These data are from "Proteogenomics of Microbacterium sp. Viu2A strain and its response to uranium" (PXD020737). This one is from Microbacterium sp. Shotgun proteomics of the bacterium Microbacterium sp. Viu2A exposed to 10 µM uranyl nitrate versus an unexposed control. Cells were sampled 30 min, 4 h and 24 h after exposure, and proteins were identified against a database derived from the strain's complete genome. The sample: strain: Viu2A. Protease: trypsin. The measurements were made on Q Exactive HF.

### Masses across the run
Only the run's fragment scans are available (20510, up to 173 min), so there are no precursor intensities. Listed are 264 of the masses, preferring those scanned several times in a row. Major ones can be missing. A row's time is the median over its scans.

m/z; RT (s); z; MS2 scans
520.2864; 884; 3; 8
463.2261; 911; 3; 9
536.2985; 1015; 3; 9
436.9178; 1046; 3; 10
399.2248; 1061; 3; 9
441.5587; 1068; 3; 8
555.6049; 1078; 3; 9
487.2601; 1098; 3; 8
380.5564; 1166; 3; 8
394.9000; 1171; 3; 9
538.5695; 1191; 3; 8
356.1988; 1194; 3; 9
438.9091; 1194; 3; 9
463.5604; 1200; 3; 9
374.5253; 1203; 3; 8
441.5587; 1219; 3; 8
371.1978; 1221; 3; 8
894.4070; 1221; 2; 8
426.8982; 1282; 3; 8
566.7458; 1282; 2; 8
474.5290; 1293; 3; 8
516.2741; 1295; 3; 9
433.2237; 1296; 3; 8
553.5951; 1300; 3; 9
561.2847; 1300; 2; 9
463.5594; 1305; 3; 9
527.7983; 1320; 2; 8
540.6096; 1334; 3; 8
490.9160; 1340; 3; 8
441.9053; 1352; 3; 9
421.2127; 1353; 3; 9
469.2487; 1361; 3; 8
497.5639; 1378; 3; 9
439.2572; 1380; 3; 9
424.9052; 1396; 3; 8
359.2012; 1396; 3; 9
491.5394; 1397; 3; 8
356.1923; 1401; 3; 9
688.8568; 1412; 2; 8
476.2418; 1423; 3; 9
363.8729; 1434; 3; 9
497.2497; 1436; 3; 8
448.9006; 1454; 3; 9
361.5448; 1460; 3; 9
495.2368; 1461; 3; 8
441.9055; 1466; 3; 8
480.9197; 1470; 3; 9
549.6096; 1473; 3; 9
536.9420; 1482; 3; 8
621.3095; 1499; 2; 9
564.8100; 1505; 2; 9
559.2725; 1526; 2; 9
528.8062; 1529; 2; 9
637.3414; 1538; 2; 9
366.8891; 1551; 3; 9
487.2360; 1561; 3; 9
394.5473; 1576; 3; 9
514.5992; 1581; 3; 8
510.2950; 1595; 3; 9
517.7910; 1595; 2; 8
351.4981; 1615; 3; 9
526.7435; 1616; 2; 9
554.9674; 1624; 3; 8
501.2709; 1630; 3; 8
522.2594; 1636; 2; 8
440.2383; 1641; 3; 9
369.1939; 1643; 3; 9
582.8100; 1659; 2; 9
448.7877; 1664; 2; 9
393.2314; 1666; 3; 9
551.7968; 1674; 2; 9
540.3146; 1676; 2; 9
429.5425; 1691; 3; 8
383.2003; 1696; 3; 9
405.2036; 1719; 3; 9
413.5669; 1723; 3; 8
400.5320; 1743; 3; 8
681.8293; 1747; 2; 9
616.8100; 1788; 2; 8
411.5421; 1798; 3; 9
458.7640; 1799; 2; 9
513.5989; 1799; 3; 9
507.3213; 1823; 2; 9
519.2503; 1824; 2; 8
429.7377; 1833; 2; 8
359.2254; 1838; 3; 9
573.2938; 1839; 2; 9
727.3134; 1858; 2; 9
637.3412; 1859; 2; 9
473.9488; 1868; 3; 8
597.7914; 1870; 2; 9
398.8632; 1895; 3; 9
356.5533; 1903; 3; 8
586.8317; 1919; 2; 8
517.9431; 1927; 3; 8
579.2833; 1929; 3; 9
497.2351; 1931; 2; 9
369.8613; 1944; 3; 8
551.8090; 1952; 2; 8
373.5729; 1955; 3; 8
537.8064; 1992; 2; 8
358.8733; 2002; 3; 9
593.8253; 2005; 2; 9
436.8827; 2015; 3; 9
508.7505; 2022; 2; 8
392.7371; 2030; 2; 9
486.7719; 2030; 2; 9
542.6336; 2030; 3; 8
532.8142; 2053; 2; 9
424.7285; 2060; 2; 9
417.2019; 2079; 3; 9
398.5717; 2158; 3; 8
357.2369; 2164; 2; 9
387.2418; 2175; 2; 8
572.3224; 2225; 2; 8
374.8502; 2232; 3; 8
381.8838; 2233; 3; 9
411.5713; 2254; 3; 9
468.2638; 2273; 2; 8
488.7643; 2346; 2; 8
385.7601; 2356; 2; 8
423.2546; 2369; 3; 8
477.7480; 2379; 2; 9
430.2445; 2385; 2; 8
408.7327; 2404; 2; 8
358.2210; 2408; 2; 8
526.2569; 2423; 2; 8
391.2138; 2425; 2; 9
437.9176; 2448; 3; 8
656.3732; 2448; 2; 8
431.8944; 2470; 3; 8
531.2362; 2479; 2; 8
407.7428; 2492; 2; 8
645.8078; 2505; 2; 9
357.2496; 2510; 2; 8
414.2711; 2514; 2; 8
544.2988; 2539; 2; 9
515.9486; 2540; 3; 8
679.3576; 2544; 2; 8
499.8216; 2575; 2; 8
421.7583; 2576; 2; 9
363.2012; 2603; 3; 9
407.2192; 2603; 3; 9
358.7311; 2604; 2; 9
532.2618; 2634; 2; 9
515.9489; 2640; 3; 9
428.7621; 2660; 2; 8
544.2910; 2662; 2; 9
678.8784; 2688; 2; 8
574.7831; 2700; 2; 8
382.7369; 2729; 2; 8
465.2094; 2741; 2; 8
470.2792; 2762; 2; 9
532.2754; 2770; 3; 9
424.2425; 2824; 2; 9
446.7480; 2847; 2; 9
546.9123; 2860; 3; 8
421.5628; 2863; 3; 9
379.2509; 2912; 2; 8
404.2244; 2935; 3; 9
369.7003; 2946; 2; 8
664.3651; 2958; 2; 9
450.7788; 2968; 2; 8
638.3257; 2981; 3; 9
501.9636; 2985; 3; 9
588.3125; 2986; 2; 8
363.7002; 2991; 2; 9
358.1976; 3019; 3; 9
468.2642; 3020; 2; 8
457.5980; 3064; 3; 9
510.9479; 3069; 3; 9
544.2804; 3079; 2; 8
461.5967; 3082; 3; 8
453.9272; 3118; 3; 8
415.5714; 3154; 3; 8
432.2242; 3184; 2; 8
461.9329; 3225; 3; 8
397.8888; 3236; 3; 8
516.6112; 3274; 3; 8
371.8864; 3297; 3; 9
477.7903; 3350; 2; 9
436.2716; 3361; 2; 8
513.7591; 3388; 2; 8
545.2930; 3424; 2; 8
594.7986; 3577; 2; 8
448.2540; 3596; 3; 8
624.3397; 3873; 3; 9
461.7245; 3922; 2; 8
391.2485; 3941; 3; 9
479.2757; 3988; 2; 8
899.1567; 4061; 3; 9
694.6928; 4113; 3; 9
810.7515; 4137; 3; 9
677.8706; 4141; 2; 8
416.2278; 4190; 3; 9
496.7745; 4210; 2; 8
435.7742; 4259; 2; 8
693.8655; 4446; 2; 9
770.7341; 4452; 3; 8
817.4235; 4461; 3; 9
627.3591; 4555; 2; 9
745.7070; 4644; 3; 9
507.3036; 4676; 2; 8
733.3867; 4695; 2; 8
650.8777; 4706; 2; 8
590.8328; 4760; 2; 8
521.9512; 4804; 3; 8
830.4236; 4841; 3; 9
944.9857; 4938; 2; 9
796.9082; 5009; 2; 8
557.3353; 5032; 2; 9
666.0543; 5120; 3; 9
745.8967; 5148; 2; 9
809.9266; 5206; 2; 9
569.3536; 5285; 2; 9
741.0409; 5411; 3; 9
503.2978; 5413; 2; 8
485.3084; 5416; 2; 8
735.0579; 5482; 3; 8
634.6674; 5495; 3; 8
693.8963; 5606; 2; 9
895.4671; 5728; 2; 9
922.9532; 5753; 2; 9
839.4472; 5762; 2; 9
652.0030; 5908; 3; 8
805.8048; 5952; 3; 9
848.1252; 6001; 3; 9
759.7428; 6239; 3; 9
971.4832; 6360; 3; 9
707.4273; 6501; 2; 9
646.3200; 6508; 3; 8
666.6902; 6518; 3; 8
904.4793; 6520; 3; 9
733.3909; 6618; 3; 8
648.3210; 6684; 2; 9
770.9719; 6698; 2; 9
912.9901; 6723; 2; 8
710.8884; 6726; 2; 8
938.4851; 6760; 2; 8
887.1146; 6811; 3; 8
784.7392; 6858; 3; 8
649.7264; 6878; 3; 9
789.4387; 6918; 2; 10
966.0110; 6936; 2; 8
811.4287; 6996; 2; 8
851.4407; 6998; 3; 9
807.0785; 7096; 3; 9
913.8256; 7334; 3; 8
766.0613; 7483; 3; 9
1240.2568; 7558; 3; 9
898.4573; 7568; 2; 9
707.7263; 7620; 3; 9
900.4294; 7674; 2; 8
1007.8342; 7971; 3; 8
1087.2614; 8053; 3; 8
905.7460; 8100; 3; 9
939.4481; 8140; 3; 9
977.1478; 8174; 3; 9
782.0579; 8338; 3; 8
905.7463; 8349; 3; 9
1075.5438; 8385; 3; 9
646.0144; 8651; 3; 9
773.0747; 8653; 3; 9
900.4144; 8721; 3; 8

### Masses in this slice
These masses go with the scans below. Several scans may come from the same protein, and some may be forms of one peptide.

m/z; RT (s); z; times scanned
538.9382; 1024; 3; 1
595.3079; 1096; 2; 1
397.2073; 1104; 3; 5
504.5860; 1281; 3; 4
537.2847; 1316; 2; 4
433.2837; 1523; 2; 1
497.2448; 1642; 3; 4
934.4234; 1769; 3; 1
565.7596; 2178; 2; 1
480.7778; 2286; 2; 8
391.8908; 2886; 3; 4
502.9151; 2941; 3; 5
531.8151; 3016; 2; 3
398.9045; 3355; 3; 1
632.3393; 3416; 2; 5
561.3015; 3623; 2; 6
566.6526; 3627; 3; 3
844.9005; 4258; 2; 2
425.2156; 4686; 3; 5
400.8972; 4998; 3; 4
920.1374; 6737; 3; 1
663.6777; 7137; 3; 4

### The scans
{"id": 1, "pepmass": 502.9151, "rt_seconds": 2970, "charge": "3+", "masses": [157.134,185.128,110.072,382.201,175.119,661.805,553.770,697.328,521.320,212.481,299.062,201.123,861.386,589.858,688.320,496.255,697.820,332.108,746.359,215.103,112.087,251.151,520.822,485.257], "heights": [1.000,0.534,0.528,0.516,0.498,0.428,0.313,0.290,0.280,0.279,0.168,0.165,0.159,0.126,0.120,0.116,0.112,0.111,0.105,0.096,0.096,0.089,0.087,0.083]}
Sequence: LATDDIDNFGNRR [99%]
Protein: DNA-directed RNA polymerase subunit beta (rpoB, A0AAD3X169, Microbacterium maritypicum)
Ion assignments:
a2: 157.134
b2: 185.128
y6++: 382.201
y1: 175.119
y11++: 661.805
y9++: 553.770
y12++: 697.328
y7-NH3: 861.386
y12-H2O++: 688.320
y8++: 496.255
int. TDD: 332.108
y6-NH3: 746.359
imm(R-NH3): 112.087
y4-NH3: 485.257

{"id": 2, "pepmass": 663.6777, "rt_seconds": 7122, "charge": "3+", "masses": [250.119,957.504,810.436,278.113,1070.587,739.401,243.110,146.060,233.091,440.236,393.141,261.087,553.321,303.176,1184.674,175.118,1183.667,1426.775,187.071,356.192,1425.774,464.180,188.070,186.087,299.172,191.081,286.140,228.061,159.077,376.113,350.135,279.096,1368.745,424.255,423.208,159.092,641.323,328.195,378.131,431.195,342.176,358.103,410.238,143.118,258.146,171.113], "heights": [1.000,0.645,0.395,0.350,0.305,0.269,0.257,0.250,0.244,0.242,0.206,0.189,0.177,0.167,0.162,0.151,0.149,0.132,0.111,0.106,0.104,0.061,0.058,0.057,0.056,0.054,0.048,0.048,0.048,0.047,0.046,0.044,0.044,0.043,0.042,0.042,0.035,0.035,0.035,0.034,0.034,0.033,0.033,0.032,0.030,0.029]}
Sequence: none found
Some peaks fit a peptide that may have been co-isolated: NYDAVGGQLLFAWLHQR, 3+, precursor 663.34. Ions: y1 175.118, b2 278.113, y2 303.176, b3 393.141, y3 440.236, b4 464.180, y4 553.321, y5 739.401, y6 810.436, y7 957.504, y8 1070.587, y9 1183.667, y11 1368.745, y12 1425.774

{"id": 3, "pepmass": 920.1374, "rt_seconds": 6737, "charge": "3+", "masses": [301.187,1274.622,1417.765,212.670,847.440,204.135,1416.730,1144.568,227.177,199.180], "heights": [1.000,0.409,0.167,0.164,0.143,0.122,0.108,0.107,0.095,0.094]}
Sequence: LLSSGPQAGFGEINLPAMQAGSSIMPGK [60%]; or another sequence or form [40%]
Protein: Aspartate ammonia-lyase (aspA, A0A4Y4B858, Microbacterium maritypicum), if the peptide is right
Ion assignments:
y3: 301.187
y13: 1274.622
y9: 847.440
y2: 204.135
b12: 1144.568
b2: 227.177
a2: 199.180

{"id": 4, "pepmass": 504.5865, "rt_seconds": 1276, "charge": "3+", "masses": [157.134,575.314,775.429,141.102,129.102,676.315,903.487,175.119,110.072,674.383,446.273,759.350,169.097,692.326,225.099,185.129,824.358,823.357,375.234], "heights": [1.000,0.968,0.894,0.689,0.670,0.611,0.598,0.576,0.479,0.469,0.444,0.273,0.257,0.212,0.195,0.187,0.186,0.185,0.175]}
Sequence: APTDSHQTVEATVR [99%]
Protein: Potassium transporter Trk (F6W70_11725, A0AAD3X101, Microbacterium maritypicum)
Ion assignments:
y5: 575.314
y7: 775.429
a2: 141.102
y8: 903.487
y1: 175.119
imm(H): 110.072
y6: 674.383
y4: 446.273
b2: 169.097
int. SH: 225.099
y3: 375.234

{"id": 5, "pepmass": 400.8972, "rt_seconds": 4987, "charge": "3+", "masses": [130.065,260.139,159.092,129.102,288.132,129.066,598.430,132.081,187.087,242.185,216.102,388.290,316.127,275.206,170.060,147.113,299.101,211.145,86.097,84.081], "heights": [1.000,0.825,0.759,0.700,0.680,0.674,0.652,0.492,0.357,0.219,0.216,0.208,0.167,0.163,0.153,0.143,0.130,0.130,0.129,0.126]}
Sequence: TWWEPLLKK [99%]
Protein: Iron-sulfur cluster-binding protein, RIESKE family (F6W70_08500, A0A4Y4B5T9, Microbacterium maritypicum)
Ion assignments:
a2: 260.139
imm(W): 159.092
y1-H2O: 129.102
b2: 288.132
y5: 598.430
int. LK: 242.185
y3: 388.290
int. WE: 316.127
y2: 275.206
y1: 147.113
int. PL: 211.145
imm(L/I): 86.097
imm(K-NH3): 84.081

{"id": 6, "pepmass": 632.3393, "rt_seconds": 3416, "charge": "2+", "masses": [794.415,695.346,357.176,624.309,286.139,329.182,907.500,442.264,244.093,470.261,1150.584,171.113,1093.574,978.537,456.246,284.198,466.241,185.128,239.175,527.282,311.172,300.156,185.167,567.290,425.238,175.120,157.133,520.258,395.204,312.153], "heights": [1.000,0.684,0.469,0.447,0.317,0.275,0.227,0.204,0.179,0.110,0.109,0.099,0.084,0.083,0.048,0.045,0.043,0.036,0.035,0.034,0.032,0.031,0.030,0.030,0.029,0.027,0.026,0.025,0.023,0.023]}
Sequence: IGDAIVAGTAYGR [99%]
Protein: Translation initiation factor IF-2 (infB, A0AAD4A005, Microbacterium maritypicum)
Ion assignments:
y8: 794.415
y7: 695.346
b4: 357.176
y6: 624.309
b3: 286.139
a4: 329.182
y9: 907.500
a5: 442.264
int. GDA: 244.093
b5: 470.261
y12: 1150.584
b2: 171.113
y11: 1093.574
y10: 978.537
int. AIV: 284.198
y4: 466.241
int. AI: 185.128
int. DAI: 300.156
y5: 567.290
y1: 175.120
int. AI-CO: 157.133
y3: 395.204

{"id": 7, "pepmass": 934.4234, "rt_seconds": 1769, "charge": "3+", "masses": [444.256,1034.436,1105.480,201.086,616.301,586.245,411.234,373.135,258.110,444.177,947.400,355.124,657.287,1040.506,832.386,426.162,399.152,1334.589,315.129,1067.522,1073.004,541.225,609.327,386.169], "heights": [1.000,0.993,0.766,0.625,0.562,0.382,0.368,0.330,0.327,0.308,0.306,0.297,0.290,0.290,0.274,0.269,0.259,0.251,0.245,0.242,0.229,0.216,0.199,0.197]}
Sequence: AEGDAAAAPGKGAPTSDGTAASDTDGDTPAR [90%]
Protein: Uncharacterized protein (F6W70_05170, A0A4Y4B831, Microbacterium maritypicum)
Ion assignments:
y4: 444.256
y10: 1034.436
y11: 1105.480
b2: 201.086
y6: 616.301
b7: 586.245
int. PGKGA: 411.234
b4: 373.135
b3: 258.110
b5: 444.177
y9: 947.400
b4-H2O: 355.124
b8: 657.287
y8: 832.386
b5-H2O: 426.162
y14: 1334.589
int. GDAA: 315.129
b13: 1067.522
y23++: 1073.004

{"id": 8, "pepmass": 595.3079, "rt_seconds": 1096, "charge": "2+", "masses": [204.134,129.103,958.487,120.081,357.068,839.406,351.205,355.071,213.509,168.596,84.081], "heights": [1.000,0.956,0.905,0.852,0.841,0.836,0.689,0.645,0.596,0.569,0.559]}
Sequence: GRGPGGGTAGAFGK [60%]; or another sequence or form [40%]
Protein: Translation initiation factor IF-2 (infB, A0AAD4A005, Microbacterium maritypicum), if the peptide is right
Ion assignments:
y2: 204.134
y1-H2O: 129.103
y12-H2O: 958.487
imm(F): 120.081
b11: 839.406
y3: 351.205
imm(K-NH3): 84.081

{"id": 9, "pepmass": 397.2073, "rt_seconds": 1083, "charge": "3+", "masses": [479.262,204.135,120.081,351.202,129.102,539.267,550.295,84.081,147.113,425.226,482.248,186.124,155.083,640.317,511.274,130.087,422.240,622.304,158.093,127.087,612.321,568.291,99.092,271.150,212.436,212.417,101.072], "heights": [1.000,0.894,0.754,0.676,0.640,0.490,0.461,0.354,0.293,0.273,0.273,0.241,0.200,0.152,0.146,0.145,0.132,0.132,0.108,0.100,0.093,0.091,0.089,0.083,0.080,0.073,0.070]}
Sequence: GRGPGGGTAGAFGK [99%]
Protein: Translation initiation factor IF-2 (infB, A0AAD4A005, Microbacterium maritypicum)
Ion assignments:
y5: 479.262
y2: 204.135
imm(F): 120.081
y3: 351.202
y1-H2O: 129.102
b7: 539.267
y6: 550.295
imm(K-NH3): 84.081
y1: 147.113
b5: 425.226
b6: 482.248
y2-H2O: 186.124
int. GP: 155.083
b8: 640.317
a7: 511.274
y1-NH3: 130.087
y4: 422.240
b8-H2O: 622.304
int. GP-CO: 127.087
a8: 612.321
b3: 271.150

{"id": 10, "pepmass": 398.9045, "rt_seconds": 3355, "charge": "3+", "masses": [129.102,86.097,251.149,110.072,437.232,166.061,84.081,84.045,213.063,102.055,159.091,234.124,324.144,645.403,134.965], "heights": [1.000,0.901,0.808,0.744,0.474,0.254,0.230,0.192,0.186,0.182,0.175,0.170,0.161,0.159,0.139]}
Sequence: LHWLEQLKK [90%]
Protein: Exodeoxyribonuclease III (PWF71_15720, A0AAJ5VAL3, Microbacterium maritypicum)
Ion assignments:
y1-H2O: 129.102
imm(L/I): 86.097
b2: 251.149
imm(H): 110.072
b3: 437.232
imm(K-NH3): 84.081
imm(E-H2O): 84.045
imm(E): 102.055
imm(W): 159.091
int. HW: 324.144
y5: 645.403

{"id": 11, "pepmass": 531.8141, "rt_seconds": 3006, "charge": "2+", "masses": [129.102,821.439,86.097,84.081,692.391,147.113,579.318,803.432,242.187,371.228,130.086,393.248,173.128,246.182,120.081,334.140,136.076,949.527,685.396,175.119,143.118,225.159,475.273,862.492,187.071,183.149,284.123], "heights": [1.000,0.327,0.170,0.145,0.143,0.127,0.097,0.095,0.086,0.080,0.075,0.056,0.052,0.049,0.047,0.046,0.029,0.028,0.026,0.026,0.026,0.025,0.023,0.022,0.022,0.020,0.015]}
Sequence: LKELGEFVK [99%]
Protein: Translation initiation factor IF-2 (infB, A0AAD4A005, Microbacterium maritypicum)
Ion assignments:
y1-H2O: 129.102
y7: 821.439
imm(L/I): 86.097
imm(K-NH3): 84.081
y6: 692.391
y1: 147.113
y5: 579.318
y7-H2O: 803.432
b2: 242.187
b3: 371.228
y1-NH3: 130.086
y3: 393.248
y2: 246.182
imm(F): 120.081
int. GEF: 334.140
y8: 949.527
b2-NH3: 225.159
y8++: 475.273
int. GE: 187.071

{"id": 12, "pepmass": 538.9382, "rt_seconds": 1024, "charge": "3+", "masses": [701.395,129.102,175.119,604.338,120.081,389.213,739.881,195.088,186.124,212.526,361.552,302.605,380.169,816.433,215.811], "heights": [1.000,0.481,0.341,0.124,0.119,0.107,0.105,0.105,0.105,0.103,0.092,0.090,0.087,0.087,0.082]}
Sequence: HGGGAFSGKDPSKVDR [90%]
Protein: Methionine adenosyltransferase (metK, A0ACD4BAM5, Microbacterium maritypicum)
Ion assignments:
y6: 701.395
y1: 175.119
y5: 604.338
imm(F): 120.081
y3: 389.213
b2: 195.088
int. GK: 186.124
b5: 380.169

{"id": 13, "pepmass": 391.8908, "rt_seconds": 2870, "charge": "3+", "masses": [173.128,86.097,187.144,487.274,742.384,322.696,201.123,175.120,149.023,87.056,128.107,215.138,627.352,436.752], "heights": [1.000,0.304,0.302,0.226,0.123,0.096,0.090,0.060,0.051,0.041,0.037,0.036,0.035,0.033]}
Sequence: SITIDAIRER [90%]
Protein: Catalase (NMQ05_17620, A0ACD4B5A3, Microbacterium maritypicum)
Ion assignments:
a2: 173.128
imm(L/I): 86.097
int. IT-CO: 187.144
y8++: 487.274
y6-NH3: 742.384
y5++: 322.696
b2: 201.123
y1: 175.120
int. IT: 215.138
y5-NH3: 627.352
y7++: 436.752

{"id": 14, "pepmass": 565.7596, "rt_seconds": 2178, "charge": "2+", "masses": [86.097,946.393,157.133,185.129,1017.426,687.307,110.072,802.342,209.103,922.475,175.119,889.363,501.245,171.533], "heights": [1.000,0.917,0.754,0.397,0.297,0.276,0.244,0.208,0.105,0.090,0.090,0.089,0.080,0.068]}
Sequence: LAGSDADYYR [99%]
Protein: Catalase (NMQ05_17620, A0ACD4B5A3, Microbacterium maritypicum)
Ion assignments:
imm(L/I): 86.097
y8: 946.393
a2: 157.133
b2: 185.129
y9: 1017.426
y5: 687.307
y6: 802.342
y1: 175.119
y7: 889.363
y3: 501.245

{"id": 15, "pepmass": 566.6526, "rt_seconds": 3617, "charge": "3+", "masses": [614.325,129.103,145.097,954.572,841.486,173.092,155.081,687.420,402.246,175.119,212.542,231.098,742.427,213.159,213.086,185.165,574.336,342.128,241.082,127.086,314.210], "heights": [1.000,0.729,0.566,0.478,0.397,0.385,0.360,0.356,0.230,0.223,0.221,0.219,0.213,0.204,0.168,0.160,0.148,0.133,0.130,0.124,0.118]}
Sequence: ATEETLVLVKPDGVAR [90%]
Protein: Nucleoside-diphosphate kinase (ndk, A0ACD4BAJ8, Microbacterium maritypicum)
Ion assignments:
y6: 614.325
a2: 145.097
y9: 954.572
y8: 841.486
b2: 173.092
b2-H2O: 155.081
y4: 402.246
y1: 175.119
int. TE: 231.098
y7: 742.427
int. LV: 213.159
int. PD: 213.086
int. LV-CO: 185.165
int. TLV: 314.210

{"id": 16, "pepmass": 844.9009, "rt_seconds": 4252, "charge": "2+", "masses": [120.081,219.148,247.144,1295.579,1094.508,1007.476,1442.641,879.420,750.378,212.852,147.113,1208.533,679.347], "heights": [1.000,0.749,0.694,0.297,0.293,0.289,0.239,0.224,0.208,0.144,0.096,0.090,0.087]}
Sequence: VFFSNSGAEANEAAFK [99%]
Protein: Acetylornithine transaminase (F6W70_15670, A0AAD3X1Z7, Microbacterium maritypicum)
Ion assignments:
imm(F): 120.081
a2: 219.148
b2: 247.144
y13: 1295.579
y11: 1094.508
y10: 1007.476
y14: 1442.641
y8: 879.420
y7: 750.378
y1: 147.113
y6: 679.347

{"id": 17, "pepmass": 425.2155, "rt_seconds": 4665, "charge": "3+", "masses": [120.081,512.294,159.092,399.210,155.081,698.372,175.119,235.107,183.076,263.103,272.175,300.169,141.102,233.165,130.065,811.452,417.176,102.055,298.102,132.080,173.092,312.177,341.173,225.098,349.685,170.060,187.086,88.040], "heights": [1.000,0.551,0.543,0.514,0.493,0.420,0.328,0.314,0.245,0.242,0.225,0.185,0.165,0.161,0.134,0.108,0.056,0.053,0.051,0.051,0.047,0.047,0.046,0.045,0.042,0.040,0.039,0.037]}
Sequence: EADFLWISHR [99%]
Protein: Iron-sulfur cluster-binding protein, RIESKE family (F6W70_08500, A0A4Y4B5T9, Microbacterium maritypicum)
Ion assignments:
imm(F): 120.081
y4: 512.294
imm(W): 159.092
y3: 399.210
y5: 698.372
y1: 175.119
int. DF-CO: 235.107
b2-H2O: 183.076
int. DF: 263.103
int. LW-CO: 272.175
int. LW: 300.169
y6: 811.452
a1: 102.055
b3-H2O: 298.102
a2: 173.092
y2: 312.177
y5-NH3++: 341.173
int. SH: 225.098
imm(D): 88.040

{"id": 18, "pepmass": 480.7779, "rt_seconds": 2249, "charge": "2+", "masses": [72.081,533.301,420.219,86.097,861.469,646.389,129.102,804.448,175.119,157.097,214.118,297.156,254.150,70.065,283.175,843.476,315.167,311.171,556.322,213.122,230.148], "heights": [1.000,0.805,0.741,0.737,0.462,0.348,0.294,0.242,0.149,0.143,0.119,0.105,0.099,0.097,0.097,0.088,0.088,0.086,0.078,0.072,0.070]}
Sequence: VGGTILGTSR [99%]
Protein: 6-phosphofructokinase (NMQ05_10515, A0ACD4B289, Microbacterium maritypicum)
Ion assignments:
imm(V): 72.081
y5: 533.301
y4: 420.219
imm(L/I): 86.097
y9: 861.469
y6: 646.389
a2: 129.102
y8: 804.448
y1: 175.119
b2: 157.097
b3: 214.118
b4-H2O: 297.156
y9-H2O: 843.476
b4: 315.167

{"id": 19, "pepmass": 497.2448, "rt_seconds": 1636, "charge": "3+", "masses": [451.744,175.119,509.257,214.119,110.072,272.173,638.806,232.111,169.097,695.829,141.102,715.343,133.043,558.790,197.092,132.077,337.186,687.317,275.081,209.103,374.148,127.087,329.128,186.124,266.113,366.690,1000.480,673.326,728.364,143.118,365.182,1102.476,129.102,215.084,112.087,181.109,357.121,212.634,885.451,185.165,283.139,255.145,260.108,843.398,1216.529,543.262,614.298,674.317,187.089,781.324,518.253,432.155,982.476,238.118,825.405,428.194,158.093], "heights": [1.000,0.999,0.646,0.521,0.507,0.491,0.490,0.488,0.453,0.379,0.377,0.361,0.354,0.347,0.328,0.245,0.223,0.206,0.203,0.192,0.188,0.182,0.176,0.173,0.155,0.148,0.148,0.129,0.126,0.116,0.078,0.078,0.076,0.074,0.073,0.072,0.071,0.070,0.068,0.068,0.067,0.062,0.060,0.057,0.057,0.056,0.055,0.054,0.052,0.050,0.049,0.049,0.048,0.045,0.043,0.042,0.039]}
Sequence: VNC(+57.02)VDGITANRDR [99%]
Protein: Aspartate ammonia-lyase (aspA, A0A4Y4B858, Microbacterium maritypicum)
Ion assignments:
y8++: 451.744
y1: 175.119
y9++: 509.257
b2: 214.119
y11++: 638.806
int. C(+57.02)V-CO: 232.111
y12++: 695.829
y6-NH3: 715.343
imm(C(cam)): 133.043
y10++: 558.790
b2-NH3: 197.092
y12-NH3++: 687.317
int. NC(+57.02): 275.081
b3: 374.148
a2: 186.124
y6++: 366.690
y9-NH3: 1000.480
imm(R-NH3): 112.087
b3-NH3: 357.121
y8-NH3: 885.451
int. C(+57.02)V: 260.108
y4-NH3: 543.262
y5-NH3: 614.298
int. C(+57.02)VDG: 432.155
y1-NH3: 158.093

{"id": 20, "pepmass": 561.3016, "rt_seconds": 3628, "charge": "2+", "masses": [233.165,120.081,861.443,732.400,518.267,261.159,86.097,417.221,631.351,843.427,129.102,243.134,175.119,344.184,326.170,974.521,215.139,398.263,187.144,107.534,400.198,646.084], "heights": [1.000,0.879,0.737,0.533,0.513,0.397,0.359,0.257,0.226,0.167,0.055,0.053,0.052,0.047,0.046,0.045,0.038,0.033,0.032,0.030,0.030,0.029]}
Sequence: FLETLTGQGR [99%]
Protein: Catalase (NMQ05_17620, A0ACD4B5A3, Microbacterium maritypicum)
Ion assignments:
a2: 233.165
imm(F): 120.081
y8: 861.443
y7: 732.400
y5: 518.267
b2: 261.159
imm(L/I): 86.097
y4: 417.221
y6: 631.351
y8-H2O: 843.427
int. LE: 243.134
y1: 175.119
int. LET: 344.184
int. LET-H2O: 326.170
y9: 974.521
int. TL: 215.139
int. TL-CO: 187.144
y4-NH3: 400.198

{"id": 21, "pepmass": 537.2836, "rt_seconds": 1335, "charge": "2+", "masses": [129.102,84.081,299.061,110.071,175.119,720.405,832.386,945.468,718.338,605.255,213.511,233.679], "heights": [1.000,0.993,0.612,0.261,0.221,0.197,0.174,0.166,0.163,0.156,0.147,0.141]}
Sequence: KLNIDGEER [99%]
Protein: Thioredoxin reductase (trxB, A0AAD3X076, Microbacterium maritypicum)
Ion assignments:
imm(K-NH3): 84.081
y1: 175.119
y7: 832.386
y8: 945.468
y6: 718.338
y5: 605.255

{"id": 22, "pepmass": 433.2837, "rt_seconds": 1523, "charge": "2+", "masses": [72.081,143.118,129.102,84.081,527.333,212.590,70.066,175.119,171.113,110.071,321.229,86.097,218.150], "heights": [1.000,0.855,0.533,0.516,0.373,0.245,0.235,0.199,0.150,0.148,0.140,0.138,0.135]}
Sequence: KPLPVVGR [90%]
Protein: D-arabinono-1,4-lactone oxidase (PWF71_11395, A0AAJ5SI63, Microbacterium maritypicum)
Ion assignments:
imm(V): 72.081
imm(K-NH3): 84.081
y5: 527.333
imm(P): 70.066
y1: 175.119
b3-H2O: 321.229
imm(L/I): 86.097

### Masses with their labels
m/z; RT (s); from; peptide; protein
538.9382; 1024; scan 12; HGGGAFSGKDPSKVDR; metK
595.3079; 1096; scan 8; GRGPGGGTAGAFGK (uncertain); infB, if the peptide is right
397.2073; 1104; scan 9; GRGPGGGTAGAFGK; infB
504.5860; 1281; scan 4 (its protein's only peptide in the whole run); APTDSHQTVEATVR; Potassium transporter Trk (A0AAD3X101) (rests on one peptide)
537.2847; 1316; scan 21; KLNIDGEER; trxB
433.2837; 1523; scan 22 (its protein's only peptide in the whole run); KPLPVVGR; D-arabinono-1,4-lactone oxidase (A0AAJ5SI63) (rests on one peptide)
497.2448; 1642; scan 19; VNC(+57.02)VDGITANRDR; aspA
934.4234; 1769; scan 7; AEGDAAAAPGKGAPTSDGTAASDTDGDTPAR; Uncharacterized protein (A0A4Y4B831)
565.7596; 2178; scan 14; LAGSDADYYR; Catalase (A0ACD4B5A3)
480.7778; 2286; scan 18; VGGTILGTSR; 6-phosphofructokinase (A0ACD4B289)
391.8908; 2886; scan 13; SITIDAIRER; Catalase (A0ACD4B5A3)
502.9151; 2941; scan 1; LATDDIDNFGNRR; rpoB
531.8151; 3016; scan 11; LKELGEFVK; infB
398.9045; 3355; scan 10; LHWLEQLKK; Exodeoxyribonuclease III (A0AAJ5VAL3)
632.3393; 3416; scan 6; IGDAIVAGTAYGR; infB
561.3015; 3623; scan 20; FLETLTGQGR; Catalase (A0ACD4B5A3)
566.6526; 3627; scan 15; ATEETLVLVKPDGVAR; ndk
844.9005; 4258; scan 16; VFFSNSGAEANEAAFK; Acetylornithine transaminase (A0AAD3X1Z7)
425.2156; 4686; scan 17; EADFLWISHR; Iron-sulfur cluster-binding protein, RIESKE family (A0A4Y4B5T9)
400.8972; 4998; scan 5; TWWEPLLKK; Iron-sulfur cluster-binding protein, RIESKE family (A0A4Y4B5T9)
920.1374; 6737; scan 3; LLSSGPQAGFGEINLPAMQAGSSIMPGK (uncertain); aspA, if the peptide is right
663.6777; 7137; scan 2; unknown; -

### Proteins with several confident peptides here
- Scans 5 and 17: 2 peptides of Iron-sulfur cluster-binding protein, RIESKE family (F6W70_08500, A0A4Y4B5T9, Microbacterium maritypicum). These scans cover residues 51-60 and 335-343 of its 525 residues.
- Scans 6, 9 and 11: 3 peptides of Translation initiation factor IF-2 (infB, A0AAD4A005, Microbacterium maritypicum). These scans cover residues 25-33, 265-278 and 621-633 of its 919 residues. Scan 8 may belong here too.
- Scans 13, 14 and 20: 3 peptides of Catalase (NMQ05_17620, A0ACD4B5A3, Microbacterium maritypicum). These scans cover residues 231-240 and 444-463 of its 483 residues.